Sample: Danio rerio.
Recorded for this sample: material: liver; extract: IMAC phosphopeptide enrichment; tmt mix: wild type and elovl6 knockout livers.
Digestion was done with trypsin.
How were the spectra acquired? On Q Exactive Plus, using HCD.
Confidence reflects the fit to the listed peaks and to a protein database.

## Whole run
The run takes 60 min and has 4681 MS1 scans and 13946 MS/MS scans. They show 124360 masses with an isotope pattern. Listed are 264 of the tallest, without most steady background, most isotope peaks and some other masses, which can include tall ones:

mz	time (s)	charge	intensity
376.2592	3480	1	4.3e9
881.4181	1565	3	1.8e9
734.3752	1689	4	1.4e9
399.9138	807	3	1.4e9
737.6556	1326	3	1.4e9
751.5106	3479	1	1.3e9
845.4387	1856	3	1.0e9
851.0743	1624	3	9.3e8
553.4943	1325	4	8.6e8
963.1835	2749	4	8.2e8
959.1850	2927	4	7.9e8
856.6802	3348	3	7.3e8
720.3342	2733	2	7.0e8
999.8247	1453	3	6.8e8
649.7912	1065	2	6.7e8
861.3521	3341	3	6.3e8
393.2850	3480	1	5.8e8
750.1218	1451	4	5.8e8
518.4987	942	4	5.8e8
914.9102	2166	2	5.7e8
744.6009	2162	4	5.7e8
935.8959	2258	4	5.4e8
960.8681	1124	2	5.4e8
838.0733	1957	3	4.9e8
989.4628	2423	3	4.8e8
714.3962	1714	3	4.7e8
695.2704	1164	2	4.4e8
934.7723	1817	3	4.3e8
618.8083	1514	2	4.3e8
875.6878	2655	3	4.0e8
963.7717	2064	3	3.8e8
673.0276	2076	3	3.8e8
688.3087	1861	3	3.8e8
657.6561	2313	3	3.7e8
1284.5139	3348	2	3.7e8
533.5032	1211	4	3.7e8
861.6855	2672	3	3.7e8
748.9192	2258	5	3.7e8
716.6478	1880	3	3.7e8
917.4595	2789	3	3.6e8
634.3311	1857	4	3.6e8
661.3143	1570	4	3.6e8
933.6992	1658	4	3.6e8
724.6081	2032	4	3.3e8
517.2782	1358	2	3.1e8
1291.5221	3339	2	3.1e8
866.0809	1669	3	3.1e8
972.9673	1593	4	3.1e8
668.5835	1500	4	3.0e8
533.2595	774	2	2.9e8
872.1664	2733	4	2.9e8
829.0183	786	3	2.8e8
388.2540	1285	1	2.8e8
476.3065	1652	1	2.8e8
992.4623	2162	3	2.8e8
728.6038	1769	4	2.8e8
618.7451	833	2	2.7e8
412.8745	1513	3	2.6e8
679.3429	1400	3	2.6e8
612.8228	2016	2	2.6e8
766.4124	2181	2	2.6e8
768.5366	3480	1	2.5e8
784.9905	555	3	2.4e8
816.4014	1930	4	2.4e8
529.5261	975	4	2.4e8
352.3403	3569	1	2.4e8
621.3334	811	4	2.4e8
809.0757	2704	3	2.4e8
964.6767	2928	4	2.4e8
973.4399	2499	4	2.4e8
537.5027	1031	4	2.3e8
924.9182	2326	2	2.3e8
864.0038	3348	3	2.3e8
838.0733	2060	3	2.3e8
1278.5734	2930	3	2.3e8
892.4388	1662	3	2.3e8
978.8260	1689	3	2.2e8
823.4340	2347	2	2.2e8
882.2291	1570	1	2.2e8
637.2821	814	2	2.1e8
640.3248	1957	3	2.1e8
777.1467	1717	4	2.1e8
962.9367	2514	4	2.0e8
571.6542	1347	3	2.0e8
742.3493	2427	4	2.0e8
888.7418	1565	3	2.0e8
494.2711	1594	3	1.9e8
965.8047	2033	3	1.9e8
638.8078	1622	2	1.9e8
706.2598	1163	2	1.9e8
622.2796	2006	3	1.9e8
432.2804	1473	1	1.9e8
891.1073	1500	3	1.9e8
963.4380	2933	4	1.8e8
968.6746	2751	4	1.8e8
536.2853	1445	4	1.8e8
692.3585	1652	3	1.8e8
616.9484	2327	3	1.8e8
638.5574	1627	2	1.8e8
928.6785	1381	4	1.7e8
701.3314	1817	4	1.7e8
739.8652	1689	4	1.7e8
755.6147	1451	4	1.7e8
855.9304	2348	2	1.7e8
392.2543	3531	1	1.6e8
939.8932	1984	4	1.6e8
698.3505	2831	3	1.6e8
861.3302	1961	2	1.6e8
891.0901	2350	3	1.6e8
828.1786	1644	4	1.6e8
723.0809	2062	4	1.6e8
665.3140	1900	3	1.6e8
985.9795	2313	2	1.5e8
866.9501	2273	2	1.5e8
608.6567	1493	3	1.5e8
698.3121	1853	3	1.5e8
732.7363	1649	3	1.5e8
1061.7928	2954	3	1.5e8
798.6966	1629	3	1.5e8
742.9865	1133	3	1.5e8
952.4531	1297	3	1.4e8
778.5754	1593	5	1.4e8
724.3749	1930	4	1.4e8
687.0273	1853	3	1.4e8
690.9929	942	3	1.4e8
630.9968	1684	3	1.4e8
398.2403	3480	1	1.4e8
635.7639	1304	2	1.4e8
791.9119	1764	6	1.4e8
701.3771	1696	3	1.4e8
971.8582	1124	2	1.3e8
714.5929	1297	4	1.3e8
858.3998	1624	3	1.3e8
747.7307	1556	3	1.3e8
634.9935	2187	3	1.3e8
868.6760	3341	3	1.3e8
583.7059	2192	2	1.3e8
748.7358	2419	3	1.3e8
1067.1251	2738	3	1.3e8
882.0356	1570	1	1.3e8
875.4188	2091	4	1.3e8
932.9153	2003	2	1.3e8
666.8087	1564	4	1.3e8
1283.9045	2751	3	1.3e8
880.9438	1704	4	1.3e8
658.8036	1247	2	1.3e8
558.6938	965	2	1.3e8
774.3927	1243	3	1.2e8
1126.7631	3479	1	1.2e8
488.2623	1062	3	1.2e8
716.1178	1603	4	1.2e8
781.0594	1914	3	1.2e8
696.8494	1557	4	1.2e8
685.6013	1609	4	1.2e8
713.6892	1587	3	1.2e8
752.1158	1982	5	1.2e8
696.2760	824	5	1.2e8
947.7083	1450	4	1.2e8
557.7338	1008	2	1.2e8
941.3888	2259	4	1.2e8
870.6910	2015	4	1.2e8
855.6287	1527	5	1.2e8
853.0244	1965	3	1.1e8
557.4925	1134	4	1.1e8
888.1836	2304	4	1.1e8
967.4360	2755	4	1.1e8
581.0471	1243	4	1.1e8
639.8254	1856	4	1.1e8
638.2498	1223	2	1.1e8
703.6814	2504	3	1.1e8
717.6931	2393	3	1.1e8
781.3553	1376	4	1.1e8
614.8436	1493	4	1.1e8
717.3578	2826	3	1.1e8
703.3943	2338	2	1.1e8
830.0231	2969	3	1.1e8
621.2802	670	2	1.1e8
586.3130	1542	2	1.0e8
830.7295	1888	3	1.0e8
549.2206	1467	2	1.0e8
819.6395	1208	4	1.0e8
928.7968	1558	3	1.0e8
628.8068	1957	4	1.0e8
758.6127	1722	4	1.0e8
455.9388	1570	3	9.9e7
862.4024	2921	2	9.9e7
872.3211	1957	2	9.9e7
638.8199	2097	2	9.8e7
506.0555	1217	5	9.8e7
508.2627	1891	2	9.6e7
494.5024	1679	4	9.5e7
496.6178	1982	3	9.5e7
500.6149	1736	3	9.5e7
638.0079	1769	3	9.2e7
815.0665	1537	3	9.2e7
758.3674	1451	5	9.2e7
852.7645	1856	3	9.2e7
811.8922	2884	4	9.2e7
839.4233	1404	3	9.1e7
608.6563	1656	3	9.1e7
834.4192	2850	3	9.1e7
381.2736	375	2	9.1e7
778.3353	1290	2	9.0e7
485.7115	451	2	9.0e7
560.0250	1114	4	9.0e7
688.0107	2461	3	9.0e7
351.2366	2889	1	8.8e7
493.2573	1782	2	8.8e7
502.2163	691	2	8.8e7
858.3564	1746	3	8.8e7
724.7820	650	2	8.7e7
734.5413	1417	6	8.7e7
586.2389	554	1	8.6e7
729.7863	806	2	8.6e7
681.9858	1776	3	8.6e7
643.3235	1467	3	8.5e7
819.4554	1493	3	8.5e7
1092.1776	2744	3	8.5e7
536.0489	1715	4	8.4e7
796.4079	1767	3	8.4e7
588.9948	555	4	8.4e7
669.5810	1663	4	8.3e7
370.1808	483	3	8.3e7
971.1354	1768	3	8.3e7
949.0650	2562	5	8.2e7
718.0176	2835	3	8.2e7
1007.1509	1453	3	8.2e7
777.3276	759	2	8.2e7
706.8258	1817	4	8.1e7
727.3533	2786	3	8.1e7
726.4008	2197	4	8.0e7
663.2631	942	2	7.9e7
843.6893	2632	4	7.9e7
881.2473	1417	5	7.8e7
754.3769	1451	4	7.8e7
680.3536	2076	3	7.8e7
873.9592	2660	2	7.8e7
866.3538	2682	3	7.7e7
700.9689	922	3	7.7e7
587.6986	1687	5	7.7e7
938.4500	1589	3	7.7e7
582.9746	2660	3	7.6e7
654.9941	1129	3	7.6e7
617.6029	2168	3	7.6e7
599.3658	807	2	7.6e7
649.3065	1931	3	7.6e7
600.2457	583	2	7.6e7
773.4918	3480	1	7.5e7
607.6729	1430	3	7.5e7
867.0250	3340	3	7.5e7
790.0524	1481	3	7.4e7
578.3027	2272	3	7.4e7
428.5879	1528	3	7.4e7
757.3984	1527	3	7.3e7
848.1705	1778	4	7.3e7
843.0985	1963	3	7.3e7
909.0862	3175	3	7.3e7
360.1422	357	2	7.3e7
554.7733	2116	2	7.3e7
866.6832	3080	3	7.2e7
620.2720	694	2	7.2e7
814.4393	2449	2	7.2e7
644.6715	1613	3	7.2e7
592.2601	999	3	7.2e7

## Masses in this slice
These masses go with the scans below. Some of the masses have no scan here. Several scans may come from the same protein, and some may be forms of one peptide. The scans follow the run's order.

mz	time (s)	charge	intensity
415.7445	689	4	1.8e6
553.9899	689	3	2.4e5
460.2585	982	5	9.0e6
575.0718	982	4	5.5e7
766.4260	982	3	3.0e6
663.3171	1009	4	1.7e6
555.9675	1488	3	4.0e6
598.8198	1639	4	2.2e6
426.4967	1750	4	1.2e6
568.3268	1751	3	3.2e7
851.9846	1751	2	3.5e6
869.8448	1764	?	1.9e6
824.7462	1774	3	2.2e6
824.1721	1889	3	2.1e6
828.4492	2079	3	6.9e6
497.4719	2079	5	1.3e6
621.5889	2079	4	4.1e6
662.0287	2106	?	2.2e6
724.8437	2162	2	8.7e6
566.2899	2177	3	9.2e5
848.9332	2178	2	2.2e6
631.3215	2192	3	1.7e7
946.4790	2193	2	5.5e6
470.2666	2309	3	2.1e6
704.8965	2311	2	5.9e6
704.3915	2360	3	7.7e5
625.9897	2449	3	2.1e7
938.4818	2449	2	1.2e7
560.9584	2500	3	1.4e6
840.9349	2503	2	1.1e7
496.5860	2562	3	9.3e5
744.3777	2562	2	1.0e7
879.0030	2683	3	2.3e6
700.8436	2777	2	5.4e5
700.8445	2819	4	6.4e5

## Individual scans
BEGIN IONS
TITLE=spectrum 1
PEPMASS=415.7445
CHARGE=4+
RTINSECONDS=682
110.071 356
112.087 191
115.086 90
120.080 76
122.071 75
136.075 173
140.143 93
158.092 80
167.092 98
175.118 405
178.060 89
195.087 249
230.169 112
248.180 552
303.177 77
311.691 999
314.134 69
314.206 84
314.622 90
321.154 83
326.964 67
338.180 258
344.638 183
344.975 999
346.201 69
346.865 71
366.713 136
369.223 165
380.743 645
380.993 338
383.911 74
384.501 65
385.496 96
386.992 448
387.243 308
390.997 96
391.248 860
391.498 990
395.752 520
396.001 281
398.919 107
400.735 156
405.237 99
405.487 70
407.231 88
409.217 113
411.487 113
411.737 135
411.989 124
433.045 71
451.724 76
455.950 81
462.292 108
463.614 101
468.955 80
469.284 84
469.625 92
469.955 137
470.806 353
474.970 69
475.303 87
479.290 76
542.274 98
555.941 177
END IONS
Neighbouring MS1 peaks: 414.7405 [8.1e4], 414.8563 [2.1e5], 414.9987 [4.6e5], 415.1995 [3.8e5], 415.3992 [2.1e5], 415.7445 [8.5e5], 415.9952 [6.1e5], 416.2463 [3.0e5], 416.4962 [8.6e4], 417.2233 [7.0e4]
Matched peaks: {"immonium R-NH3": 112.087, "y1-NH3": 158.092, "y1": 175.118, "cleaved tag": 230.169, "y5-NH3++": 303.177, "y5++": 311.691, "y6-H3PO4++": 346.201, "b4+++": 346.865, "y3": 369.223, "precursor-H3PO4++++": 391.248, "precursor-H3PO4++++ 13C": 391.498, "precursor-NH3++++": 411.487, "precursor-NH3++++ 13C": 411.737, "precursor-NH3++++ 13C2": 411.989, "b4-H3PO4++": 470.806}
Best candidate: [+229.1629]-QK[+229.1629]RS[+79.9663]PRPPR
Probability correct: 95%
Not ruled out: none
Source protein: Golgi-specific brefeldin A-resistance guanine nucleotide exchange factor 1 isoform X1 (gbf1, A0AA54CV65)

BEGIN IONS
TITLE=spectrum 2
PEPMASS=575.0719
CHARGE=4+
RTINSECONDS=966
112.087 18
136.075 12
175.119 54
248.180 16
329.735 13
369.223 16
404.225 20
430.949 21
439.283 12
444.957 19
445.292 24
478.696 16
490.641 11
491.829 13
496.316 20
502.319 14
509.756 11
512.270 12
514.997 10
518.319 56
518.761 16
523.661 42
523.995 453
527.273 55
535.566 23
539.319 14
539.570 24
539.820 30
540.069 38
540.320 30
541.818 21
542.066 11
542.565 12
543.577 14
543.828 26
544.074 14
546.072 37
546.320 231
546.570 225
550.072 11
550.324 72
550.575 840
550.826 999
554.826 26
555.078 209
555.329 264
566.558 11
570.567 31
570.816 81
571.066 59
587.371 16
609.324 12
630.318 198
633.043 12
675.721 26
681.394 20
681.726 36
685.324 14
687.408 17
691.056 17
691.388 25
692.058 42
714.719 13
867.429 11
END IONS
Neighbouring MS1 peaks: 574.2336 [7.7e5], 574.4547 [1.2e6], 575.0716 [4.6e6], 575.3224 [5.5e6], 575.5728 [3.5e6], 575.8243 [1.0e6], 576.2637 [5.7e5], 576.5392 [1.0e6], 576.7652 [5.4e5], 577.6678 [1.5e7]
Matched peaks: {"immonium R-NH3": 112.087, "y1": 175.119, "b2++": 329.735, "y3": 404.225, "b8+++": 444.957, "b8+++ 13C": 445.292, "b5++": 491.829, "b10+++": 496.316, "y9-H3PO4++": 512.270, "precursor-H3PO4++++": 550.575, "precursor-H3PO4++++ 13C": 550.826, "precursor-H2O++++": 570.567, "precursor-NH3++++": 570.816, "precursor-NH3++++ 13C": 571.066, "y11-H3PO4++": 609.324, "y5": 630.318, "y8-H3PO4": 867.429}
Best candidate: [+229.1629]-K[+229.1629]APARPPRPGT[+79.9663]PETQR
Probability correct: 85%
Not ruled out: none
Source protein: WD repeat-containing protein 7 isoform X1 (wdr7, A0AC58IBW0)

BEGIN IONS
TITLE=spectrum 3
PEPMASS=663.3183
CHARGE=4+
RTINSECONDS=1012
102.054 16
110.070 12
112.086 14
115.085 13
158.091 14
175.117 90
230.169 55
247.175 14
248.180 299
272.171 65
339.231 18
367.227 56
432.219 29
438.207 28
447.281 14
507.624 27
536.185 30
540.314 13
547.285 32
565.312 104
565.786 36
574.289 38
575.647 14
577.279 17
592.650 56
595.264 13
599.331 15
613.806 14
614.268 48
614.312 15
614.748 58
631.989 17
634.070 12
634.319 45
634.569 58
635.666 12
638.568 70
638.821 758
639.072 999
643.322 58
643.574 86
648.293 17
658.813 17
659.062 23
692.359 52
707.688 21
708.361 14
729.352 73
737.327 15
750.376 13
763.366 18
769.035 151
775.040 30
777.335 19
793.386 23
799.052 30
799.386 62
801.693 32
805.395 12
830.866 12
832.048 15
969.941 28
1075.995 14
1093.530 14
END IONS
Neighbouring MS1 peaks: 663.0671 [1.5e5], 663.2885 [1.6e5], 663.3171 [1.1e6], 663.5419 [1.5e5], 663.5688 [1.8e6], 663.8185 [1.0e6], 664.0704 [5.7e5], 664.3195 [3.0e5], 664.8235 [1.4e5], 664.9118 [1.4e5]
Matched peaks: -
Best candidate: unknown

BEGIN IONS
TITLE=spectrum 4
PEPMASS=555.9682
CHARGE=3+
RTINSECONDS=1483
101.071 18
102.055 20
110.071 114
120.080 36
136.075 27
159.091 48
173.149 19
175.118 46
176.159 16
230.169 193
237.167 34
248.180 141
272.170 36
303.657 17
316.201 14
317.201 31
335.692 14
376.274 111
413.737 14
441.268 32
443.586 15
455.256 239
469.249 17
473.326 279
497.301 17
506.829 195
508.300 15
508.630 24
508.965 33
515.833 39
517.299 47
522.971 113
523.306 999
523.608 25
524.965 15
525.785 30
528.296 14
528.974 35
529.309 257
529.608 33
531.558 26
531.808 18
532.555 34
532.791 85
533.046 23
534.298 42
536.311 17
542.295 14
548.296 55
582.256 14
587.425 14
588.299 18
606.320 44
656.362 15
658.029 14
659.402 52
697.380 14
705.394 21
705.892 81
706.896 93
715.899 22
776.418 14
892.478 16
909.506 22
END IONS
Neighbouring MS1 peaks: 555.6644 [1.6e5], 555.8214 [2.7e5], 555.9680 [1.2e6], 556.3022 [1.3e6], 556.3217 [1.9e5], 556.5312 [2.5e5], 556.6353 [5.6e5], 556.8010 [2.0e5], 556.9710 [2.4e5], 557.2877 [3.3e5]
Matched peaks: {"immonium Q": 101.071, "immonium W": 159.091, "cleaved tag": 230.169, "y2++": 237.167, "y1": 376.274, "b6++": 413.737, "b7-H3PO4++": 455.256, "y2": 473.326, "b2-NH3": 497.301, "precursor-H3PO4+++": 523.306, "b8-H3PO4++": 548.296, "y3": 659.402, "b7-H3PO4": 909.506}
Best candidate: [+229.1629]-QRPTGGT[+79.9663]WPK[+229.1629]
Probability correct: 40%
Not ruled out: none
Source protein: Disks large homolog 5 isoform X1 (dlg5b.1, A0A8M9QF19), if the peptide is right

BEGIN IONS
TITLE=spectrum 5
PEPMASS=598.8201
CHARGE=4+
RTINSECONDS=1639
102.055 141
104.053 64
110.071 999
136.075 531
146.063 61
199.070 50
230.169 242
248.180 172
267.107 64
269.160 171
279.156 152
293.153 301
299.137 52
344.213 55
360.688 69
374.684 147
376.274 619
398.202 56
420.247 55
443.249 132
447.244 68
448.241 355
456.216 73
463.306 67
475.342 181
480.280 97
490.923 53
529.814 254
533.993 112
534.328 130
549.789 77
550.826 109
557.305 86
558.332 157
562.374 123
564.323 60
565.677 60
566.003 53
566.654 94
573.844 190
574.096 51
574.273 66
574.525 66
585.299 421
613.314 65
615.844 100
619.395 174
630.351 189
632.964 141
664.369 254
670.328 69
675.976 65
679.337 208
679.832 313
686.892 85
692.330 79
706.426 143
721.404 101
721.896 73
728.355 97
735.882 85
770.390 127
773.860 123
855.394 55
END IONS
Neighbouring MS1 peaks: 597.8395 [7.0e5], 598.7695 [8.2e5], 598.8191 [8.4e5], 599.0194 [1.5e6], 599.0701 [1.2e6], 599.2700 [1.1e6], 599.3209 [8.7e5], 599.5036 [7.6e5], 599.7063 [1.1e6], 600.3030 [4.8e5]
Matched peaks: {"immonium E": 102.055, "cleaved tag": 230.169, "y1": 376.274, "y2": 475.342, "b5-H3PO4++": 480.280, "b6-H3PO4++": 529.814, "y3": 562.374, "b7-H2O++": 613.314, "y4": 619.395, "b8-H3PO4++": 630.351, "b8-H2O++": 670.328, "b8++": 679.337, "b9-H3PO4++": 686.892, "y5": 706.426, "b9++": 735.882, "b10-H2O++": 770.390}
Best candidate: [+229.1629]-SK[+229.1629]SES[+79.9663]VSNLSESGSVK[+229.1629]
Probability correct: 50%
Not ruled out: [+229.1629]-SK[+229.1629]S[+79.9663]ESVSNLSESGSVK[+229.1629] (prob. 25%); [+229.1629]-S[+79.9663]K[+229.1629]SESVSNLSESGSVK[+229.1629] (prob. 20%)
Too few site-determining ions to place the modification firmly.
Source protein: CAP-Gly domain-containing linker protein 1 isoform X1 (clip1a, A0AA54CQ70)

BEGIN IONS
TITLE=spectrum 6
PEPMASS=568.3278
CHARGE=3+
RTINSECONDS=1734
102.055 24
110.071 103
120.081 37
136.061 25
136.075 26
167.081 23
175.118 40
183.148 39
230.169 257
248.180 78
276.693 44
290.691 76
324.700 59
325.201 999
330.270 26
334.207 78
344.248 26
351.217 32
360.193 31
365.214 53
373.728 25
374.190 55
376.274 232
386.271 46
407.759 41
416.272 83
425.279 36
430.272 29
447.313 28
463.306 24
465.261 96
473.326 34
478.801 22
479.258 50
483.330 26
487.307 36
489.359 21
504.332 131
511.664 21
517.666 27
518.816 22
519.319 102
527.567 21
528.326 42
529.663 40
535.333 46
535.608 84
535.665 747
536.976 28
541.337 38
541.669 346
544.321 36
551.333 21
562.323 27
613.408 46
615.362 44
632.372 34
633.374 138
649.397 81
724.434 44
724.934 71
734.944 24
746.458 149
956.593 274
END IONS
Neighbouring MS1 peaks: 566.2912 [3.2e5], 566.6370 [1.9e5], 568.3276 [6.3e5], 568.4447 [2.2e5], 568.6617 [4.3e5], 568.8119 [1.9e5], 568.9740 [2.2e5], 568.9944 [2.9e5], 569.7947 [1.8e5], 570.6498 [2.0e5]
Matched peaks: {"immonium E": 102.055, "cleaved tag": 230.169, "b3++": 290.691, "b4-H3PO4++": 325.201, "b4++": 374.190, "y1": 376.274, "b1": 386.271, "y5++": 430.272, "y6++": 478.801, "b6++": 479.258, "y2-NH3": 487.307, "y2": 504.332, "precursor-H3PO4+++": 535.665, "b8-H3PO4++": 551.333, "precursor-H2O+++": 562.323, "y3-H2O": 615.362, "y3": 633.374, "b4-H3PO4": 649.397, "y4": 746.458, "y6": 956.593}
Best candidate: [+229.1629]-RPPS[+79.9663]PILEQK[+229.1629]
Probability correct: 99%
Not ruled out: none
Source protein: Nucleosome-remodeling factor subunit BPTF isoform X1 (bptf, A0A8M3AQI5)

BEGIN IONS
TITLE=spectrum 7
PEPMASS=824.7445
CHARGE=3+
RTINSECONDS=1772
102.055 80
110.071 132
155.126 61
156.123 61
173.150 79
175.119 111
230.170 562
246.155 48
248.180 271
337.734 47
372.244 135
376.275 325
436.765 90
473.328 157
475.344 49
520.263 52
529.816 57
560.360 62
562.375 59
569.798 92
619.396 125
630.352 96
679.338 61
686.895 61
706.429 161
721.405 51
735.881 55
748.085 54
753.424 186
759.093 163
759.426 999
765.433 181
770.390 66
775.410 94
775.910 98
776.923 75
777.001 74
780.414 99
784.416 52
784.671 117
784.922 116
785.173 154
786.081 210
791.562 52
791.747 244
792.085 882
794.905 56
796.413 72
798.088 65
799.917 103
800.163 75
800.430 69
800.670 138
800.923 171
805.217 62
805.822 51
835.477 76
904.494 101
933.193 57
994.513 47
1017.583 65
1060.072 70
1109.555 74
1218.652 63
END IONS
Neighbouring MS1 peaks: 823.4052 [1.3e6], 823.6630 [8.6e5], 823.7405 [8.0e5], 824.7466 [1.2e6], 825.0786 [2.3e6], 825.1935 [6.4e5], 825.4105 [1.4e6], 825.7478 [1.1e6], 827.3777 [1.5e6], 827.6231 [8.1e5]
Matched peaks: {"immonium E": 102.055, "cleaved tag": 230.170, "b2++": 337.734, "b3-H3PO4++": 372.244, "y1": 376.275, "b4-H3PO4++": 436.765, "y2": 475.344, "b5-H2O++": 520.263, "b6-H3PO4++": 529.816, "y3": 562.375, "b6-H2O++": 569.798, "y4": 619.396, "b8-H3PO4++": 630.352, "b8++": 679.338, "b9-H3PO4++": 686.895, "y5": 706.429, "b9++": 735.881, "b10-H3PO4++": 770.390, "precursor-H3PO4+++": 792.085, "y6": 835.477, "y7-H3PO4": 904.494, "y8-H3PO4": 1017.583, "y10-H3PO4": 1218.652}
Best candidate: [+229.1629]-SK[+229.1629]S[+79.9663]ESVSNLS[+79.9663]ESGSVK[+229.1629]
Probability correct: 80%
Not ruled out: [+229.1629]-S[+79.9663]K[+229.1629]SESVSNLS[+79.9663]ESGSVK[+229.1629] (prob. 20%)
Too few site-determining ions to place the modification firmly.
Source protein: CAP-Gly domain-containing linker protein 1 isoform X1 (clip1a, A0AA54CQ70)

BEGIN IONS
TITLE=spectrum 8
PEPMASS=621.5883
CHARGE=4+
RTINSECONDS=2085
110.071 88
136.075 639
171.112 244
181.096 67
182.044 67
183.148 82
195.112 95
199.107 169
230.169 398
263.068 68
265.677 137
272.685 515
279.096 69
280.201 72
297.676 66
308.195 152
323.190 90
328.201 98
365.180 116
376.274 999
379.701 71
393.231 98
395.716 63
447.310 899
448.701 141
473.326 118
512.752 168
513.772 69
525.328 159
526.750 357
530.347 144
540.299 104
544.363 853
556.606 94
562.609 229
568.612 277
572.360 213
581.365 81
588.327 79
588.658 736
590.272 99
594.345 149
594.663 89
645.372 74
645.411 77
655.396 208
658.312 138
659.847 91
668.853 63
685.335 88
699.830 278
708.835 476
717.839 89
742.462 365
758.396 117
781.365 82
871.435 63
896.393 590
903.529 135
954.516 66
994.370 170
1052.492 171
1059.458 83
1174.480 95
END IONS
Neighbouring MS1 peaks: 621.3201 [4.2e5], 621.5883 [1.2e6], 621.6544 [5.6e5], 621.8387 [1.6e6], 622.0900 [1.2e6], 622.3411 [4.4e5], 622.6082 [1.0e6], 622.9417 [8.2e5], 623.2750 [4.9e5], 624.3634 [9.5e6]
Matched peaks: {"int TP-CO": 171.112, "int TP-H2O": 181.096, "int PP": 195.112, "int TP": 199.107, "cleaved tag": 230.169, "y3++": 272.685, "int PPL": 308.195, "y1": 376.274, "b5-H3PO4++": 379.701, "y2": 447.310, "y8++": 525.328, "b7++": 526.750, "y3": 544.363, "y4": 645.411, "b10-H2O++": 658.312, "b11-H3PO4++": 668.853, "b11-H2O++": 708.835, "b11++": 717.839, "y5": 742.462, "b5-H3PO4": 758.396, "b14++": 871.435, "b7-H3PO4": 954.516, "b7": 1052.492}
Best candidate: [+229.1629]-TDRSS[+79.9663]PVPPSTPPLPTPAK[+229.1629]
Probability correct: 70%
Not ruled out: [+229.1629]-TDRS[+79.9663]SPVPPSTPPLPTPAK[+229.1629] (prob. 15%)
Too few site-determining ions to place the modification firmly.
Source protein: Golgi-specific brefeldin A-resistance guanine nucleotide exchange factor 1 isoform X1 (gbf1, A0AA54CV65)

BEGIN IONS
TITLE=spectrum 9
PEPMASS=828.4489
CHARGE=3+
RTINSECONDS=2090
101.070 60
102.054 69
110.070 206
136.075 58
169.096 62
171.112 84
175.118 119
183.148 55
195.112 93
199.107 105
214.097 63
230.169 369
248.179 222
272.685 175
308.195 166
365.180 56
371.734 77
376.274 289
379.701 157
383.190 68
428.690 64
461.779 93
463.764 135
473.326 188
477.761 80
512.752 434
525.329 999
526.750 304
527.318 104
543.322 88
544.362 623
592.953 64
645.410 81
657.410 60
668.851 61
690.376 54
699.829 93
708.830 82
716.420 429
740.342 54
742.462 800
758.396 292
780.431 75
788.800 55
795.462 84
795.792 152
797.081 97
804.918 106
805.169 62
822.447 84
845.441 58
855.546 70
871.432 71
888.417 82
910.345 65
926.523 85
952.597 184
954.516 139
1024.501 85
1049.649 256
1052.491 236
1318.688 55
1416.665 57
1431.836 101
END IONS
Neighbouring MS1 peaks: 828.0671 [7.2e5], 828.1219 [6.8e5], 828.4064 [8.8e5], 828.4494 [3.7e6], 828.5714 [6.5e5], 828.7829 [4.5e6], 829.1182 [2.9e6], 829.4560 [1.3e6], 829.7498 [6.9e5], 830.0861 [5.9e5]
Matched peaks: {"int PA": 169.096, "int TP-CO": 171.112, "int PP": 195.112, "int TP": 199.107, "cleaved tag": 230.169, "y3++": 272.685, "int PPL": 308.195, "y5++": 371.734, "y1": 376.274, "b5-H3PO4++": 379.701, "int PPST": 383.190, "b5++": 428.690, "b7-H3PO4++": 477.761, "y8++": 525.329, "b7++": 526.750, "y3": 544.362, "y4": 645.410, "b11-H3PO4++": 668.851, "b11-H2O++": 708.830, "y12++": 716.420, "y5": 742.462, "b5-H3PO4": 758.396, "precursor-H3PO4+++": 795.792, "precursor-H2O+++": 822.447, "y6": 855.546, "b14++": 871.432, "y7": 952.597, "b7-H3PO4": 954.516, "a7": 1024.501, "y8": 1049.649, "b7": 1052.491, "b11-H2O": 1416.665, "y12": 1431.836}
Best candidate: [+229.1629]-TDRSS[+79.9663]PVPPSTPPLPTPAK[+229.1629]
Probability correct: 85%
Not ruled out: [+229.1629]-TDRS[+79.9663]SPVPPSTPPLPTPAK[+229.1629] (prob. 10%)
Too few site-determining ions to place the modification firmly.
Source protein: Golgi-specific brefeldin A-resistance guanine nucleotide exchange factor 1 isoform X1 (gbf1, A0AA54CV65)

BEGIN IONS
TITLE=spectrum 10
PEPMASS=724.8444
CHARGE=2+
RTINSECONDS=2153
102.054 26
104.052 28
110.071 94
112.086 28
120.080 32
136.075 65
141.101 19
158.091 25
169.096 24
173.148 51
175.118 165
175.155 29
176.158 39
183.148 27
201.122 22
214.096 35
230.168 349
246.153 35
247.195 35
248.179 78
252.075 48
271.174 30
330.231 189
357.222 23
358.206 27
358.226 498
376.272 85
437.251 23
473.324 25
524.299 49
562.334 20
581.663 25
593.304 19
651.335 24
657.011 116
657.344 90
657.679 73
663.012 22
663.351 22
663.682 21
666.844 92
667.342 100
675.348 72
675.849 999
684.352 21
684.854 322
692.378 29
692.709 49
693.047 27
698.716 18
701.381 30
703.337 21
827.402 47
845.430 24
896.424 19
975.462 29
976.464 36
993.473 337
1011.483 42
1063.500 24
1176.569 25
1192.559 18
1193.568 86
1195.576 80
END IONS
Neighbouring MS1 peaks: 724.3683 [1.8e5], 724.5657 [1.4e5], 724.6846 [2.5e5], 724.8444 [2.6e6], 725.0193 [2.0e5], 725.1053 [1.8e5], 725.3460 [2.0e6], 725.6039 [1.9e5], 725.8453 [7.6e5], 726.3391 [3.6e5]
Matched peaks: {"immonium M": 104.052, "immonium R-NH3": 112.086, "immonium F": 120.080, "y1-NH3": 158.091, "y1": 175.118, "int SL": 201.122, "cleaved tag": 230.168, "y2-NH3": 271.174, "a1": 330.231, "y3-H2O": 357.222, "y3-NH3": 358.206, "b1": 358.226, "b3-H3PO4": 524.299, "y5": 593.304, "precursor-H3PO4++": 675.849, "y7": 827.402, "b6-H3PO4": 845.430, "y8-H3PO4": 896.424, "b7-H3PO4": 976.464, "y9-H3PO4": 993.473, "b8-H3PO4": 1063.500, "b9-H3PO4": 1176.569}
Best candidate: [+229.1629]-QPS[+79.9663]FSSMSLR
Probability correct: 98%
Not ruled out: none
Source protein: Si:ch211-243g18.2 (si:ch211-243g18.2, F6P9S6)

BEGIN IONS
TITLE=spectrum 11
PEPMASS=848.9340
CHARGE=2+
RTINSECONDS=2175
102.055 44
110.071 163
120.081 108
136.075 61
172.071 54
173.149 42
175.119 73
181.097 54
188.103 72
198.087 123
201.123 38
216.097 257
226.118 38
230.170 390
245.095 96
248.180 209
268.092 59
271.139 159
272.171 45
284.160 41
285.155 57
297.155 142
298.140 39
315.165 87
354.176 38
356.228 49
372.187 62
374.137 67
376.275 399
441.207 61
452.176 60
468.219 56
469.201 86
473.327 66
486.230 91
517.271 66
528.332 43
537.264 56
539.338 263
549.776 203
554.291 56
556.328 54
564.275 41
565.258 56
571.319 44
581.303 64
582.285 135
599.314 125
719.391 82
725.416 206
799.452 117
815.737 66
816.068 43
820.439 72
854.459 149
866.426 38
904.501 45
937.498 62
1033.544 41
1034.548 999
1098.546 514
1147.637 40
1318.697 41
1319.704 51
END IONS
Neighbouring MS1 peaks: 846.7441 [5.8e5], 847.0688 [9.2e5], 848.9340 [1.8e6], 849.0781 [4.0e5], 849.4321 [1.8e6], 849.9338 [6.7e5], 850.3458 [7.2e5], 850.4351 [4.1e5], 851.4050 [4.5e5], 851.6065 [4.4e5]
Matched peaks: {"immonium E": 102.055, "immonium Y": 136.075, "int GN": 172.071, "a2": 188.103, "b2-H2O": 198.087, "int TV": 201.123, "b2": 216.097, "cleaved tag": 230.170, "int PM[+15.9949]": 245.095, "int VGN": 271.139, "int GNI": 285.155, "b3-H2O": 297.155, "b3-NH3": 298.140, "b3": 315.165, "b4-H2O": 354.176, "b4": 372.187, "int PM[+15.9949]E": 374.137, "y1": 376.275, "b5-H2O": 468.219, "b5-NH3": 469.201, "b5": 486.230, "y2": 539.338, "y6++": 549.776, "a6": 571.319, "b6-H2O": 581.303, "b6-NH3": 582.285, "b6": 599.314, "y3": 725.416, "y4": 854.459, "y5-CH4SO": 937.498, "y6-CH4SO": 1034.548, "y6": 1098.546, "y7-CH4SO": 1147.637, "y9-CH4SO": 1318.697, "y9-CH4SO 13C": 1319.704}
Best candidate: NTVGNIPM[+15.9949]EWYK[+229.1629]
Probability correct: 99%
Not ruled out: none
Source protein: Ribosome biogenesis protein bop1 (bop1, A0JMQ0)

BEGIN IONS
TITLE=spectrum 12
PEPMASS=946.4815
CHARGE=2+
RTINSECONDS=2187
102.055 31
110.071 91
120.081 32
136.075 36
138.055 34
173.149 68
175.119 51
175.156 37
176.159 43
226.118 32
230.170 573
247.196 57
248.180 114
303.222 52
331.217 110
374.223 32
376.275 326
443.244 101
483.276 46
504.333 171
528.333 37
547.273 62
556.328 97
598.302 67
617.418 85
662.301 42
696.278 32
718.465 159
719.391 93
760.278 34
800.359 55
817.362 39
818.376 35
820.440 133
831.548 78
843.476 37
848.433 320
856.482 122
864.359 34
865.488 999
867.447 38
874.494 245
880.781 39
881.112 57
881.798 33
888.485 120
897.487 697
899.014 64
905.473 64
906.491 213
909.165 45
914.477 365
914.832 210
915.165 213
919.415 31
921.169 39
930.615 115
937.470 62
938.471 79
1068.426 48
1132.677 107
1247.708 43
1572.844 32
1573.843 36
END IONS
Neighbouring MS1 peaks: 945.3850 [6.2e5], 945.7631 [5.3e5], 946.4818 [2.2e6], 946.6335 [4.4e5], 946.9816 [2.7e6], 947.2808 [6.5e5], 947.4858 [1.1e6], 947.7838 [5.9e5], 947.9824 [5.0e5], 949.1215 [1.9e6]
Matched peaks: {"cleaved tag": 230.170, "a1": 303.222, "b1": 331.217, "y1": 376.275, "y2": 504.333, "b3-H3PO4": 547.273, "y3": 617.418, "b4-H3PO4": 662.301, "b4-CH4SO": 696.278, "y4": 718.465, "b4": 760.278, "y5": 831.548, "b6-H3PO4": 864.359, "precursor-H3PO4++": 897.487, "precursor-CH4SO++": 914.477, "y6": 930.615, "precursor-H2O++": 937.470, "y8": 1132.677, "y9": 1247.708}
Best candidate: [+229.1629]-TM[+15.9949]S[+79.9663]DSDVITLQK[+229.1629]
Probability correct: 98%
Not ruled out: none
Source protein: Exocyst complex component 3-like protein 4 isoform X1 (exoc3l4, A0AC58H1A7)

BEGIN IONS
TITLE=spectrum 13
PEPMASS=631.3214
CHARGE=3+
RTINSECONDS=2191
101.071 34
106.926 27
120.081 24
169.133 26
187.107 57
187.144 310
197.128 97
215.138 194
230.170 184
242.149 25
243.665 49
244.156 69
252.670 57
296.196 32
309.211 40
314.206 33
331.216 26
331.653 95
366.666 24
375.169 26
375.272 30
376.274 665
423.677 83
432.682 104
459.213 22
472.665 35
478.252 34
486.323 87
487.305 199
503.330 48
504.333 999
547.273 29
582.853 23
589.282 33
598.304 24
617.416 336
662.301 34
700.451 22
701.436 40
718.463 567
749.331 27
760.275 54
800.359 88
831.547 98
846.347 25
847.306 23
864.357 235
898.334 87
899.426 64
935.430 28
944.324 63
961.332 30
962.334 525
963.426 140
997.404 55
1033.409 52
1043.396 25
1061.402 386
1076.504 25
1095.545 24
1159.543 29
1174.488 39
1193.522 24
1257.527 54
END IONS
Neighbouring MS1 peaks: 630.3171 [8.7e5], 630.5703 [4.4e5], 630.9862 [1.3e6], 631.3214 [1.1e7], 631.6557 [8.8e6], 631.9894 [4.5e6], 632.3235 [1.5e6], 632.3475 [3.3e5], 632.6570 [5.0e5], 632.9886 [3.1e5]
The same neutral mass as scan 12, at another charge and at about the same time. The peaks in common include scan 12's b1, b4, y1, y2, y3, y4 and y5.
Matched peaks: {"immonium Q": 101.071, "int IT-CO": 187.144, "int IT-H2O": 197.128, "int IT": 215.138, "cleaved tag": 230.170, "int LQ": 242.149, "y2-NH3++": 244.156, "y2++": 252.670, "int VIT-H2O": 296.196, "y3++": 309.211, "int VIT": 314.206, "b1": 331.216, "y1": 376.274, "b2": 478.252, "y2-H2O": 486.323, "y2-NH3": 487.305, "y2": 504.333, "b3-H3PO4": 547.273, "y3": 617.416, "b4-H3PO4": 662.301, "y4-H2O": 700.451, "y4-NH3": 701.436, "y4": 718.463, "b5-H3PO4": 749.331, "b4": 760.275, "y5": 831.547, "b5": 847.306, "b6-H3PO4": 864.357, "b6-CH4SO": 898.334, "b6-H2O": 944.324, "b6": 962.334, "b7-H3PO4": 963.426, "b7-CH4SO": 997.404, "a7": 1033.409, "b7-H2O": 1043.396, "b7": 1061.402, "b8-H3PO4": 1076.504, "b8": 1174.488, "b9-H2O": 1257.527}
Best candidate: [+229.1629]-TM[+15.9949]S[+79.9663]DSDVITLQK[+229.1629]
Probability correct: 99%
Not ruled out: none
Source protein: Exocyst complex component 3-like protein 4 isoform X1 (exoc3l4, A0AC58H1A7)

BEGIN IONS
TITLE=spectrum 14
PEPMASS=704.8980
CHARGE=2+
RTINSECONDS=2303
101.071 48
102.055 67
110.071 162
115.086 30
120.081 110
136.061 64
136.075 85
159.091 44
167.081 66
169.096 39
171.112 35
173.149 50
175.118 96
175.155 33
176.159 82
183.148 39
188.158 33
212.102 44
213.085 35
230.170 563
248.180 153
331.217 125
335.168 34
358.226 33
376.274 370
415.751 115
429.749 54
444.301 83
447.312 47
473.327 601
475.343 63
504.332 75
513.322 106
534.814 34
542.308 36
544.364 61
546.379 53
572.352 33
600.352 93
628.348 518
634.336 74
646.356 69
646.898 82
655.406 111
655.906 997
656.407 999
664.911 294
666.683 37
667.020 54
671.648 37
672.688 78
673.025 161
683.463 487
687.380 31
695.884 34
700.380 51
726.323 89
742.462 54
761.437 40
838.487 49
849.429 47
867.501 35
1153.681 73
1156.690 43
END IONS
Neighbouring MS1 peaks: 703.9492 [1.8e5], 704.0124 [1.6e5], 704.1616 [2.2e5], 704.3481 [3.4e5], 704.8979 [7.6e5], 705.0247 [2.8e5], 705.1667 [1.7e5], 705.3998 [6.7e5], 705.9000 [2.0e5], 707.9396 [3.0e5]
Matched peaks: {"int DP": 213.085, "cleaved tag": 230.170, "b1": 331.217, "y1": 376.274, "b2": 444.301, "y2": 473.327, "b3-H3PO4": 513.322, "b4-H3PO4": 628.348, "precursor-H3PO4++": 655.906, "precursor-H3PO4++ 13C": 656.407, "y4": 683.463, "precursor-H2O++": 695.884, "b4": 726.323, "b6-H3PO4": 838.487}
Best candidate: [+229.1629]-TLS[+79.9663]DPLPK[+229.1629]
Probability correct: 99%
Not ruled out: none
Source protein: E3 ubiquitin-protein ligase LRSAM1 isoform X1 (lrsam1, A0AC58JJS9)

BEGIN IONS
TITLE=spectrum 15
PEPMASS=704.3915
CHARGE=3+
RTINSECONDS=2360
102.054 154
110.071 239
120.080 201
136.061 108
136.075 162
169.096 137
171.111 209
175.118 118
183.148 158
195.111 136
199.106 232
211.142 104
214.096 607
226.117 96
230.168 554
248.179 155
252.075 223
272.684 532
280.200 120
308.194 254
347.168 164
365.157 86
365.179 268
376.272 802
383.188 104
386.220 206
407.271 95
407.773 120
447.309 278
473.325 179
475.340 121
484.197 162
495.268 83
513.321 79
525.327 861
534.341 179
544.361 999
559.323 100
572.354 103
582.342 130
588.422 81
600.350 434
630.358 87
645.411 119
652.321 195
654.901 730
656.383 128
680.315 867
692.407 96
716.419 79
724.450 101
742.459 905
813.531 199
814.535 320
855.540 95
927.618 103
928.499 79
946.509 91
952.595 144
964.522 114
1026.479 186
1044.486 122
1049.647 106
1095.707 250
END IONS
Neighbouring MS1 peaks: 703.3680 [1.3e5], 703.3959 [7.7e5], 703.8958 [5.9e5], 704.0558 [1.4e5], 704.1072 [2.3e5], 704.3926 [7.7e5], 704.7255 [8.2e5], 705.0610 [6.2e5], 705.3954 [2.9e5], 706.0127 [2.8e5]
Compared with scan 9, this peptide measures about 372.17 Da lighter. The peaks in common include that scan's y3++, y4, y5, y6, y7, y8, y8++ and y12++. Shifted by that mass: that scan's b7 to 680.315 (b4 here).
Matched peaks: {"int PA": 169.096, "int TP-CO": 171.111, "int PL-CO": 183.148, "int PP": 195.111, "int TP": 199.106, "int PL": 211.142, "cleaved tag": 230.168, "y3++": 272.684, "int PPL": 308.194, "y1": 376.272, "int PPST": 383.188, "b2-H3PO4": 386.220, "y2": 447.309, "b2": 484.197, "y8++": 525.327, "y3": 544.361, "b4-H3PO4": 582.342, "y4": 645.411, "a4": 652.321, "b4": 680.315, "y12++": 716.419, "y5-H2O": 724.450, "y5": 742.459, "y6": 855.540, "y7": 952.595, "b8-H3PO4": 964.522, "b8-H2O": 1044.486, "y8": 1049.647}
Best candidate: [+229.1629]-SS[+79.9663]PVPPSTPPLPTPAK[+229.1629]
Probability correct: 85%
Not ruled out: [+229.1629]-S[+79.9663]SPVPPSTPPLPTPAK[+229.1629] (prob. 15%)
Too few site-determining ions to place the modification firmly.
Source protein: Golgi-specific brefeldin A-resistance guanine nucleotide exchange factor 1 isoform X1 (gbf1, A0AA54CV65)

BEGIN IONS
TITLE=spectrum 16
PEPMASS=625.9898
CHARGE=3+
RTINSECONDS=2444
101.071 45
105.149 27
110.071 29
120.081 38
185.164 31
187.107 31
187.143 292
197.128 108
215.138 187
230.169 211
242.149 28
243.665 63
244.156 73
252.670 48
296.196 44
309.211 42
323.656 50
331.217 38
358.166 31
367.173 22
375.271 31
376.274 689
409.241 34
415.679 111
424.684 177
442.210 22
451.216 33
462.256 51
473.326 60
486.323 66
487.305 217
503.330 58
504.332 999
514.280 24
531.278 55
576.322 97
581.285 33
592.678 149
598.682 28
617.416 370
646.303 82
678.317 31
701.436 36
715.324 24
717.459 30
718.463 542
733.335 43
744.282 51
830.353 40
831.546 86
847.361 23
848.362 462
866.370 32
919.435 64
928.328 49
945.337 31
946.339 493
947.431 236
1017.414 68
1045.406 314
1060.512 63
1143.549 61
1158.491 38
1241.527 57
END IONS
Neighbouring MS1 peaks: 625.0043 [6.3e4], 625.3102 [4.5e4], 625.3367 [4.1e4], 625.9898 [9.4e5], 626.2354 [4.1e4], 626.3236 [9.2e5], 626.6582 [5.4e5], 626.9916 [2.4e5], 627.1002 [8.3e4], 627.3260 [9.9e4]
Against scan 13, the neutral mass is about 15.99 Da lighter. Recurring here: that scan's b1, y1, y2, y2++, y3, y3++, y4 and y5. Shifted by that mass: scan 13's b2 to 462.256, b4 to 744.282, b6 to 946.339, b7 to 1045.406, b8 to 1158.491.
Matched peaks: {"immonium Q": 101.071, "int IT-CO": 187.143, "int IT-H2O": 197.128, "int IT": 215.138, "cleaved tag": 230.169, "int LQ": 242.149, "y2-NH3++": 244.156, "y2++": 252.670, "y3++": 309.211, "b1": 331.217, "y1": 376.274, "b2": 462.256, "y2-H2O": 486.323, "y2-NH3": 487.305, "y2": 504.332, "b3-H3PO4": 531.278, "y3": 617.416, "b4-H3PO4": 646.303, "y4-NH3": 701.436, "y4": 718.463, "b5-H3PO4": 733.335, "b4": 744.282, "y5": 831.546, "b6-H3PO4": 848.362, "b6-H2O": 928.328, "b6": 946.339, "b7-H3PO4": 947.431, "a7": 1017.414, "b7": 1045.406, "b8-H3PO4": 1060.512, "b8": 1158.491, "b9-H2O": 1241.527}
Best candidate: [+229.1629]-TMS[+79.9663]DSDVITLQK[+229.1629]
Probability correct: 99%
Not ruled out: none
Source protein: Exocyst complex component 3-like protein 4 isoform X1 (exoc3l4, A0AC58H1A7)

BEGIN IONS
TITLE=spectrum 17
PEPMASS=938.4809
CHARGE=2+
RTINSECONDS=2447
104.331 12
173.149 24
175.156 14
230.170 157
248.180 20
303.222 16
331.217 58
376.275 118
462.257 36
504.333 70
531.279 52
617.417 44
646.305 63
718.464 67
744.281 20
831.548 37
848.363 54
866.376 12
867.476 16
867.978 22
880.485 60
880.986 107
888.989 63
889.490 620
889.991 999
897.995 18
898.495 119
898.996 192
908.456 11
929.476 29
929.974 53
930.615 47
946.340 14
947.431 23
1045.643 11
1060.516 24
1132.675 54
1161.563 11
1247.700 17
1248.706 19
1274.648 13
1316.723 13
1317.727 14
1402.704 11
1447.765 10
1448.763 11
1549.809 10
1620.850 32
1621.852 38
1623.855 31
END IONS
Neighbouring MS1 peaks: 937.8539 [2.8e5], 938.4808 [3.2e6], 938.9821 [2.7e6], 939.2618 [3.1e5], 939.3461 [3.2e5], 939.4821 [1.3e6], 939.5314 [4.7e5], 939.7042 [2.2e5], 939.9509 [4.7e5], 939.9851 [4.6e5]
The same neutral mass as scan 16, at another charge and at about the same time. Recurring here: scan 16's b2, b4, b6, y1, y2, y3, y4 and y5.
Matched peaks: {"cleaved tag": 230.170, "a1": 303.222, "b1": 331.217, "y1": 376.275, "b2": 462.257, "y2": 504.333, "b3-H3PO4": 531.279, "y3": 617.417, "b4-H3PO4": 646.305, "y4": 718.464, "b4": 744.281, "y5": 831.548, "b6-H3PO4": 848.363, "precursor-H3PO4++": 889.490, "precursor-H3PO4++ 13C": 889.991, "precursor-H2O++": 929.476, "precursor-H2O++ 13C": 929.974, "y6": 930.615, "b6": 946.340, "b7-H3PO4": 947.431, "y7": 1045.643, "b8-H3PO4": 1060.516, "y8": 1132.675, "b9-H3PO4": 1161.563, "y9": 1247.700, "y9 13C": 1248.706, "b10-H3PO4": 1274.648, "y10-H3PO4": 1316.723, "y10-H3PO4 13C": 1317.727, "b11-H3PO4": 1402.704, "y11-H3PO4": 1447.765, "y11-H3PO4 13C": 1448.763}
Best candidate: [+229.1629]-TMS[+79.9663]DSDVITLQK[+229.1629]
Probability correct: 99%
Not ruled out: none
Source protein: Exocyst complex component 3-like protein 4 isoform X1 (exoc3l4, A0AC58H1A7)

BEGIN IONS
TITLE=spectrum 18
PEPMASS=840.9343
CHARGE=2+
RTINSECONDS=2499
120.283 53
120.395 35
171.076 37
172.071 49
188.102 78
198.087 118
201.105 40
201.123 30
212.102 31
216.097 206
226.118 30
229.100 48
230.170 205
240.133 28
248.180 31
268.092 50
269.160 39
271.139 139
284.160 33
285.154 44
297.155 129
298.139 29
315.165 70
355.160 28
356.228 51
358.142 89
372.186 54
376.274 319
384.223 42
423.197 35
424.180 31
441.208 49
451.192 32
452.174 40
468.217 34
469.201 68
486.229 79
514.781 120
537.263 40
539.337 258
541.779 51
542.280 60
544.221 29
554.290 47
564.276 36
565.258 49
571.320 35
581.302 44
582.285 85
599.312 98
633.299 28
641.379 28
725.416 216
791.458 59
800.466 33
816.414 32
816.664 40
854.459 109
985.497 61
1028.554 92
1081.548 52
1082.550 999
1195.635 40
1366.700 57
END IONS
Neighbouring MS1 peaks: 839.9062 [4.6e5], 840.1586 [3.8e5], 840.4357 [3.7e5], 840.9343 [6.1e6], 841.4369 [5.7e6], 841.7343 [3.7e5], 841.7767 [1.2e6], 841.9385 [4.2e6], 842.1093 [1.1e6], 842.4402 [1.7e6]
Against scan 11, this peptide measures about 16.00 Da lighter. Shared peaks include scan 11's b3, b4, b5, b6, y1, y2, y3 and y4. Moved by the same mass, divided by the ion's charge: that scan's y6 to 1082.550, y6++ to 541.779.
Matched peaks: {"int GN": 172.071, "a2": 188.102, "b2-H2O": 198.087, "int PM-CO": 201.105, "int TV": 201.123, "b2": 216.097, "int PM": 229.100, "cleaved tag": 230.170, "int VGN": 271.139, "int GNI": 285.154, "b3-H2O": 297.155, "b3-NH3": 298.139, "b3": 315.165, "b4-NH3": 355.160, "int PME": 358.142, "b4": 372.186, "y1": 376.274, "int VGNI": 384.223, "b5-H2O": 468.217, "b5-NH3": 469.201, "b5": 486.229, "y2": 539.337, "y6++": 541.779, "y6++ 13C": 542.280, "int PMEW": 544.221, "a6": 571.320, "b6-H2O": 581.302, "b6-NH3": 582.285, "b6": 599.312, "y3": 725.416, "y4": 854.459, "y5": 985.497, "y6": 1082.550, "y7": 1195.635, "y9": 1366.700}
Best candidate: NTVGNIPMEWYK[+229.1629]
Probability correct: 99%
Not ruled out: none
Source protein: Ribosome biogenesis protein bop1 (bop1, A0JMQ0)

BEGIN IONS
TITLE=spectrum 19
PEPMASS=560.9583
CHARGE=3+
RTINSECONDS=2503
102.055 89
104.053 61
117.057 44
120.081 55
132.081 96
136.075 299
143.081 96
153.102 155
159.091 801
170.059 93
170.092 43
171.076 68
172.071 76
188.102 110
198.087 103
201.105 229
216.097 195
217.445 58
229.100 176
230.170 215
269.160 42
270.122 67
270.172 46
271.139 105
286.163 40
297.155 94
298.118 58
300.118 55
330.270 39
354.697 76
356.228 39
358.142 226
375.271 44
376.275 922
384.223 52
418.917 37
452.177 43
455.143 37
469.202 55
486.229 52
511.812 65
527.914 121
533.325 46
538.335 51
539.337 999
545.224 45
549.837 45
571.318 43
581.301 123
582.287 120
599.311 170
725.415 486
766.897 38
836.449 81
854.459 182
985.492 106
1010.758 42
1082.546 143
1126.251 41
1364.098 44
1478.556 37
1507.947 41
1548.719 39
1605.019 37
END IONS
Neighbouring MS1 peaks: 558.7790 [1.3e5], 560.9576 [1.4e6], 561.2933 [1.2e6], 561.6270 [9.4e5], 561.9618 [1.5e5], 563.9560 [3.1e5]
The same neutral mass as scan 18, in a different charge state and at about the same time. Shared peaks include that scan's b5, b6, y1, y2, y3, y4, y5 and y6.
Matched peaks: {"immonium E": 102.055, "immonium M": 104.053, "immonium Y": 136.075, "immonium W": 159.091, "int GN": 172.071, "a2": 188.102, "b2-H2O": 198.087, "int PM-CO": 201.105, "b2": 216.097, "int PM": 229.100, "cleaved tag": 230.170, "y2++": 270.172, "int VGN": 271.139, "b3-H2O": 297.155, "y3-NH3++": 354.697, "int PME": 358.142, "y1": 376.275, "int VGNI": 384.223, "b5-NH3": 469.202, "b5": 486.229, "y2": 539.337, "a6": 571.318, "b6-H2O": 581.301, "b6-NH3": 582.287, "b6": 599.311, "y3": 725.415, "y4-H2O": 836.449, "y4": 854.459, "y5": 985.492, "y6": 1082.546}
Best candidate: NTVGNIPMEWYK[+229.1629]
Probability correct: 99%
Not ruled out: none
Source protein: Ribosome biogenesis protein bop1 (bop1, A0JMQ0)

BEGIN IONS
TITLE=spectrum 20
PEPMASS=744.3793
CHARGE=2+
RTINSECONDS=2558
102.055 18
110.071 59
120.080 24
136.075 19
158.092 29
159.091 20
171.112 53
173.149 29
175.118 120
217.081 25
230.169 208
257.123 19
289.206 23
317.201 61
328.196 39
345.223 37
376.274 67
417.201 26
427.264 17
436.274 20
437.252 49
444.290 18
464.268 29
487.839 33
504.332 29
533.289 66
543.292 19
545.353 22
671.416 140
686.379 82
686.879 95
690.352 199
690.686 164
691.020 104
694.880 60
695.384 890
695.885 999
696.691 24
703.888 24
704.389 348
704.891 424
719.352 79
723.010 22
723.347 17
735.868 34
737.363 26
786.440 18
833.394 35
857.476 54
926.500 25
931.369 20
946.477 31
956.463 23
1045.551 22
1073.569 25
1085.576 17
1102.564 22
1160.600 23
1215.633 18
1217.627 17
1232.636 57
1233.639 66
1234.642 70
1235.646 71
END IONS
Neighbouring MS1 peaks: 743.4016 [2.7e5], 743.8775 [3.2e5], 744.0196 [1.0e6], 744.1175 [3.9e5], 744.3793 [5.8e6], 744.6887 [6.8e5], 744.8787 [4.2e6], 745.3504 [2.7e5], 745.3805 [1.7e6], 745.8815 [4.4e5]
Matched peaks: {"immonium F": 120.080, "y1-NH3": 158.092, "y1": 175.118, "cleaved tag": 230.169, "a1": 289.206, "b1": 317.201, "y3-NH3": 328.196, "y3": 345.223, "y4-NH3": 427.264, "a2": 436.274, "y4": 444.290, "b2": 464.268, "b3-H3PO4": 533.289, "y6": 671.416, "precursor-H3PO4++": 695.384, "precursor-H3PO4++ 13C": 695.885, "b5-H3PO4": 719.352, "y7": 786.440, "b6-H3PO4": 833.394, "y8": 857.476, "y9-H3PO4": 926.500, "b6": 931.369, "b7-H3PO4": 946.477, "b8-H3PO4": 1045.551, "y10-H3PO4": 1073.569, "b9-H3PO4": 1102.564}
Best candidate: [+229.1629]-SFS[+79.9663]ADNLVGIR
Probability correct: 99%
Not ruled out: none
Source protein: Cyclin-Y-like protein 1 (ccnyl1, Q08CI4)

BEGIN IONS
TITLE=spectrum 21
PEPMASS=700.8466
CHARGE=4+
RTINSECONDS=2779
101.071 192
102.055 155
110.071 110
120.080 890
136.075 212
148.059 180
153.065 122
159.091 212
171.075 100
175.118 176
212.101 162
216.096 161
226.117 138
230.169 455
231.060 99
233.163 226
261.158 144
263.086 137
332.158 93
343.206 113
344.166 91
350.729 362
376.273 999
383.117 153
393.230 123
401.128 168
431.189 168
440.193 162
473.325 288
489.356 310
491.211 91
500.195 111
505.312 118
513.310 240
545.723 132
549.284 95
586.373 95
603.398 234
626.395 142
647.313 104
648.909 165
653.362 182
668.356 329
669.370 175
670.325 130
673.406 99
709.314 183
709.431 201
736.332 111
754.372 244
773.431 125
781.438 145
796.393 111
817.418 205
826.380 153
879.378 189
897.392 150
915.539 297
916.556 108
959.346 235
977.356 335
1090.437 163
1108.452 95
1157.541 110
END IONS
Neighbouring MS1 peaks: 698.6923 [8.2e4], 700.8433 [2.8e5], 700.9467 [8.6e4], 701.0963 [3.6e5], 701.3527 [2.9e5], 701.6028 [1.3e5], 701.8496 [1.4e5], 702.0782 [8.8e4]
Matched peaks: {"immonium Q": 101.071, "immonium F": 120.080, "immonium Y": 136.075, "cleaved tag": 230.169, "y4++": 350.729, "y1": 376.273, "b1": 393.230, "y2": 489.356, "int FIDD": 491.211, "b3-H3PO4": 549.284, "y3-NH3": 586.373, "y3": 603.398, "b4-H3PO4": 709.314, "b6-H3PO4": 897.392, "y6": 915.539, "b6-H2O": 977.356, "b7-H2O": 1090.437, "b7": 1108.452, "b8-H3PO4": 1157.541}
Best candidate: [+229.1629]-YSS[+79.9663]C[+57.0215]STIFIDDSTVSQPNLK[+229.1629]
Probability correct: 45%
Not ruled out: [+229.1629]-YS[+79.9663]SC[+57.0215]STIFIDDSTVSQPNLK[+229.1629] (prob. 30%); [+229.1629]-YSSC[+57.0215]S[+79.9663]TIFIDDSTVSQPNLK[+229.1629] (prob. 10%); [+229.1629]-YSSC[+57.0215]S[+79.9663]TIFLDDSTVSQPNLK[+229.1629] (prob. 10%)
Source protein: Cyclin-Y-like protein 1 (ccnyl1, Q08CI4)

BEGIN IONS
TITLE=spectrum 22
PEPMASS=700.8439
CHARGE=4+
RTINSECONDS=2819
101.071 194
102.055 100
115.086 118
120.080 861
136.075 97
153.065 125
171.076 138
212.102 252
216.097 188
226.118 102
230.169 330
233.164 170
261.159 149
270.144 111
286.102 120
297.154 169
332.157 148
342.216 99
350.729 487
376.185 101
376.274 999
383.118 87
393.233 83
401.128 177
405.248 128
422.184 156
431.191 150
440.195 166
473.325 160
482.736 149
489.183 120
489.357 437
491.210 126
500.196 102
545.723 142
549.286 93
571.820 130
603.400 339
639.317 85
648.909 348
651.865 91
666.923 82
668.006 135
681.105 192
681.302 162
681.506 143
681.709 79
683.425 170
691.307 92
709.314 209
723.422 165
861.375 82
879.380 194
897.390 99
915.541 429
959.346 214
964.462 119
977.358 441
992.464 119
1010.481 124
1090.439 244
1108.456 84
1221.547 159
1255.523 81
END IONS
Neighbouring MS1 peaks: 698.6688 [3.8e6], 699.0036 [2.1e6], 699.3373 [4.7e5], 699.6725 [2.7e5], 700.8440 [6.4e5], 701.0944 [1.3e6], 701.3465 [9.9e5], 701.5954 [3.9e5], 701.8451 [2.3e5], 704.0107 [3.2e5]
Matched peaks: {"immonium Q": 101.071, "immonium F": 120.080, "immonium Y": 136.075, "int PN": 212.102, "int SQ": 216.097, "int QP": 226.118, "cleaved tag": 230.169, "int IF-CO": 233.164, "int IF": 261.159, "y4-NH3++": 342.216, "y4++": 350.729, "int FID": 376.185, "y1": 376.274, "b1": 393.233, "y2": 489.357, "int FIDD": 491.210, "b3-H3PO4": 549.286, "y3": 603.400, "y4-NH3": 683.425, "b4-H3PO4": 709.314, "b6-H3PO4": 897.390, "y6": 915.541, "b6-H2O": 977.358, "b7-H3PO4": 1010.481, "b7-H2O": 1090.439, "b7": 1108.456, "b8": 1255.523}
Best candidate: [+229.1629]-YSS[+79.9663]C[+57.0215]STIFIDDSTVSQPNLK[+229.1629]
Probability correct: 30%
Not ruled out: [+229.1629]-YSS[+79.9663]C[+57.0215]STIFLDDSTVSQPNLK[+229.1629] (prob. 30%); [+229.1629]-YS[+79.9663]SC[+57.0215]STIFIDDSTVSQPNLK[+229.1629] (prob. 30%)
Source protein: Cyclin-Y-like protein 1 (ccnyl1, Q08CI4)

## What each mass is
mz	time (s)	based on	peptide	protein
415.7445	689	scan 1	[+229.1629]-QK[+229.1629]RS[+79.9663]PRPPR	gbf1
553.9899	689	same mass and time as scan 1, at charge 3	[+229.1629]-QK[+229.1629]RS[+79.9663]PRPPR	gbf1
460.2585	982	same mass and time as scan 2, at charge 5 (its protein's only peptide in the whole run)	[+229.1629]-K[+229.1629]APARPPRPGT[+79.9663]PETQR	wdr7 (rests on one peptide)
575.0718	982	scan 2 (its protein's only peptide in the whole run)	[+229.1629]-K[+229.1629]APARPPRPGT[+79.9663]PETQR	wdr7 (rests on one peptide)
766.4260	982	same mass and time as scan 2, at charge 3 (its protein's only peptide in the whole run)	[+229.1629]-K[+229.1629]APARPPRPGT[+79.9663]PETQR	wdr7 (rests on one peptide)
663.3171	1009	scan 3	not assigned	-
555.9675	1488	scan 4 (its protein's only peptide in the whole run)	[+229.1629]-QRPTGGT[+79.9663]WPK[+229.1629] (only a guess)	dlg5b.1, if the peptide is right (rests on one peptide)
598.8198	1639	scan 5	[+229.1629]-SK[+229.1629]SES[+79.9663]VSNLSESGSVK[+229.1629] (site uncertain)	clip1a
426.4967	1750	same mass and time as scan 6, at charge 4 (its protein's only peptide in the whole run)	[+229.1629]-RPPS[+79.9663]PILEQK[+229.1629]	bptf (rests on one peptide)
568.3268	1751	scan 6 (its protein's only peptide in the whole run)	[+229.1629]-RPPS[+79.9663]PILEQK[+229.1629]	bptf (rests on one peptide)
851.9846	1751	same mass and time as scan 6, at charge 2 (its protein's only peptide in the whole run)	[+229.1629]-RPPS[+79.9663]PILEQK[+229.1629]	bptf (rests on one peptide)
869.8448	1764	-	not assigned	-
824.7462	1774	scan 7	[+229.1629]-SK[+229.1629]S[+79.9663]ESVSNLS[+79.9663]ESGSVK[+229.1629] (site uncertain)	clip1a
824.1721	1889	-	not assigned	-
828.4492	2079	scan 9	[+229.1629]-TDRSS[+79.9663]PVPPSTPPLPTPAK[+229.1629] (site uncertain)	gbf1
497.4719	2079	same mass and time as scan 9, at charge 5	[+229.1629]-TDRSS[+79.9663]PVPPSTPPLPTPAK[+229.1629] (site uncertain)	gbf1
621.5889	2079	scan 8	[+229.1629]-TDRSS[+79.9663]PVPPSTPPLPTPAK[+229.1629] (site uncertain)	gbf1
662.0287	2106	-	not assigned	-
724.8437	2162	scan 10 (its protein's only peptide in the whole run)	[+229.1629]-QPS[+79.9663]FSSMSLR	si:ch211-243g18.2 (rests on one peptide)
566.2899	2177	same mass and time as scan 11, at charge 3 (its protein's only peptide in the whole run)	NTVGNIPM[+15.9949]EWYK[+229.1629]	bop1 (rests on one peptide)
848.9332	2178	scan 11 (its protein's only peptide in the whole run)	NTVGNIPM[+15.9949]EWYK[+229.1629]	bop1 (rests on one peptide)
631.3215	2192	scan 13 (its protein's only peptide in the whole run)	[+229.1629]-TM[+15.9949]S[+79.9663]DSDVITLQK[+229.1629]	exoc3l4 (rests on one peptide)
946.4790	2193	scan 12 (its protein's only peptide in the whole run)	[+229.1629]-TM[+15.9949]S[+79.9663]DSDVITLQK[+229.1629]	exoc3l4 (rests on one peptide)
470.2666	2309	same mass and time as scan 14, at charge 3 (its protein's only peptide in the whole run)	[+229.1629]-TLS[+79.9663]DPLPK[+229.1629]	lrsam1 (rests on one peptide)
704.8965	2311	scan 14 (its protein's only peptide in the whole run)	[+229.1629]-TLS[+79.9663]DPLPK[+229.1629]	lrsam1 (rests on one peptide)
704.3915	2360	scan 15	[+229.1629]-SS[+79.9663]PVPPSTPPLPTPAK[+229.1629] (site uncertain)	gbf1
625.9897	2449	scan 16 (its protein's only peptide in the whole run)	[+229.1629]-TMS[+79.9663]DSDVITLQK[+229.1629]	exoc3l4 (rests on one peptide)
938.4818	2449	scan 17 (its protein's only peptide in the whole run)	[+229.1629]-TMS[+79.9663]DSDVITLQK[+229.1629]	exoc3l4 (rests on one peptide)
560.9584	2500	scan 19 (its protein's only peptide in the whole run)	NTVGNIPMEWYK[+229.1629]	bop1 (rests on one peptide)
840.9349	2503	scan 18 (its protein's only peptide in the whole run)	NTVGNIPMEWYK[+229.1629]	bop1 (rests on one peptide)
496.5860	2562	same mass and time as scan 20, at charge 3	[+229.1629]-SFS[+79.9663]ADNLVGIR	ccnyl1
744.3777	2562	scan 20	[+229.1629]-SFS[+79.9663]ADNLVGIR	ccnyl1
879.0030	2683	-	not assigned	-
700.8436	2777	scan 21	[+229.1629]-YSS[+79.9663]C[+57.0215]STIFIDDSTVSQPNLK[+229.1629] (site uncertain)	ccnyl1
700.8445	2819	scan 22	[+229.1629]-YSS[+79.9663]C[+57.0215]STIFIDDSTVSQPNLK[+229.1629] (site uncertain)	ccnyl1

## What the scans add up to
- Scans 1, 8, 9 and 15: 3 peptides of Golgi-specific brefeldin A-resistance guanine nucleotide exchange factor 1 isoform X1 (gbf1, A0AA54CV65). These scans cover residues 242-250 and 1787-1805 of its 1862 residues.
- Scans 20, 21 and 22: 2 peptides of Cyclin-Y-like protein 1 (ccnyl1, Q08CI4). These scans cover residues 98-117 and 322-332 of its 339 residues.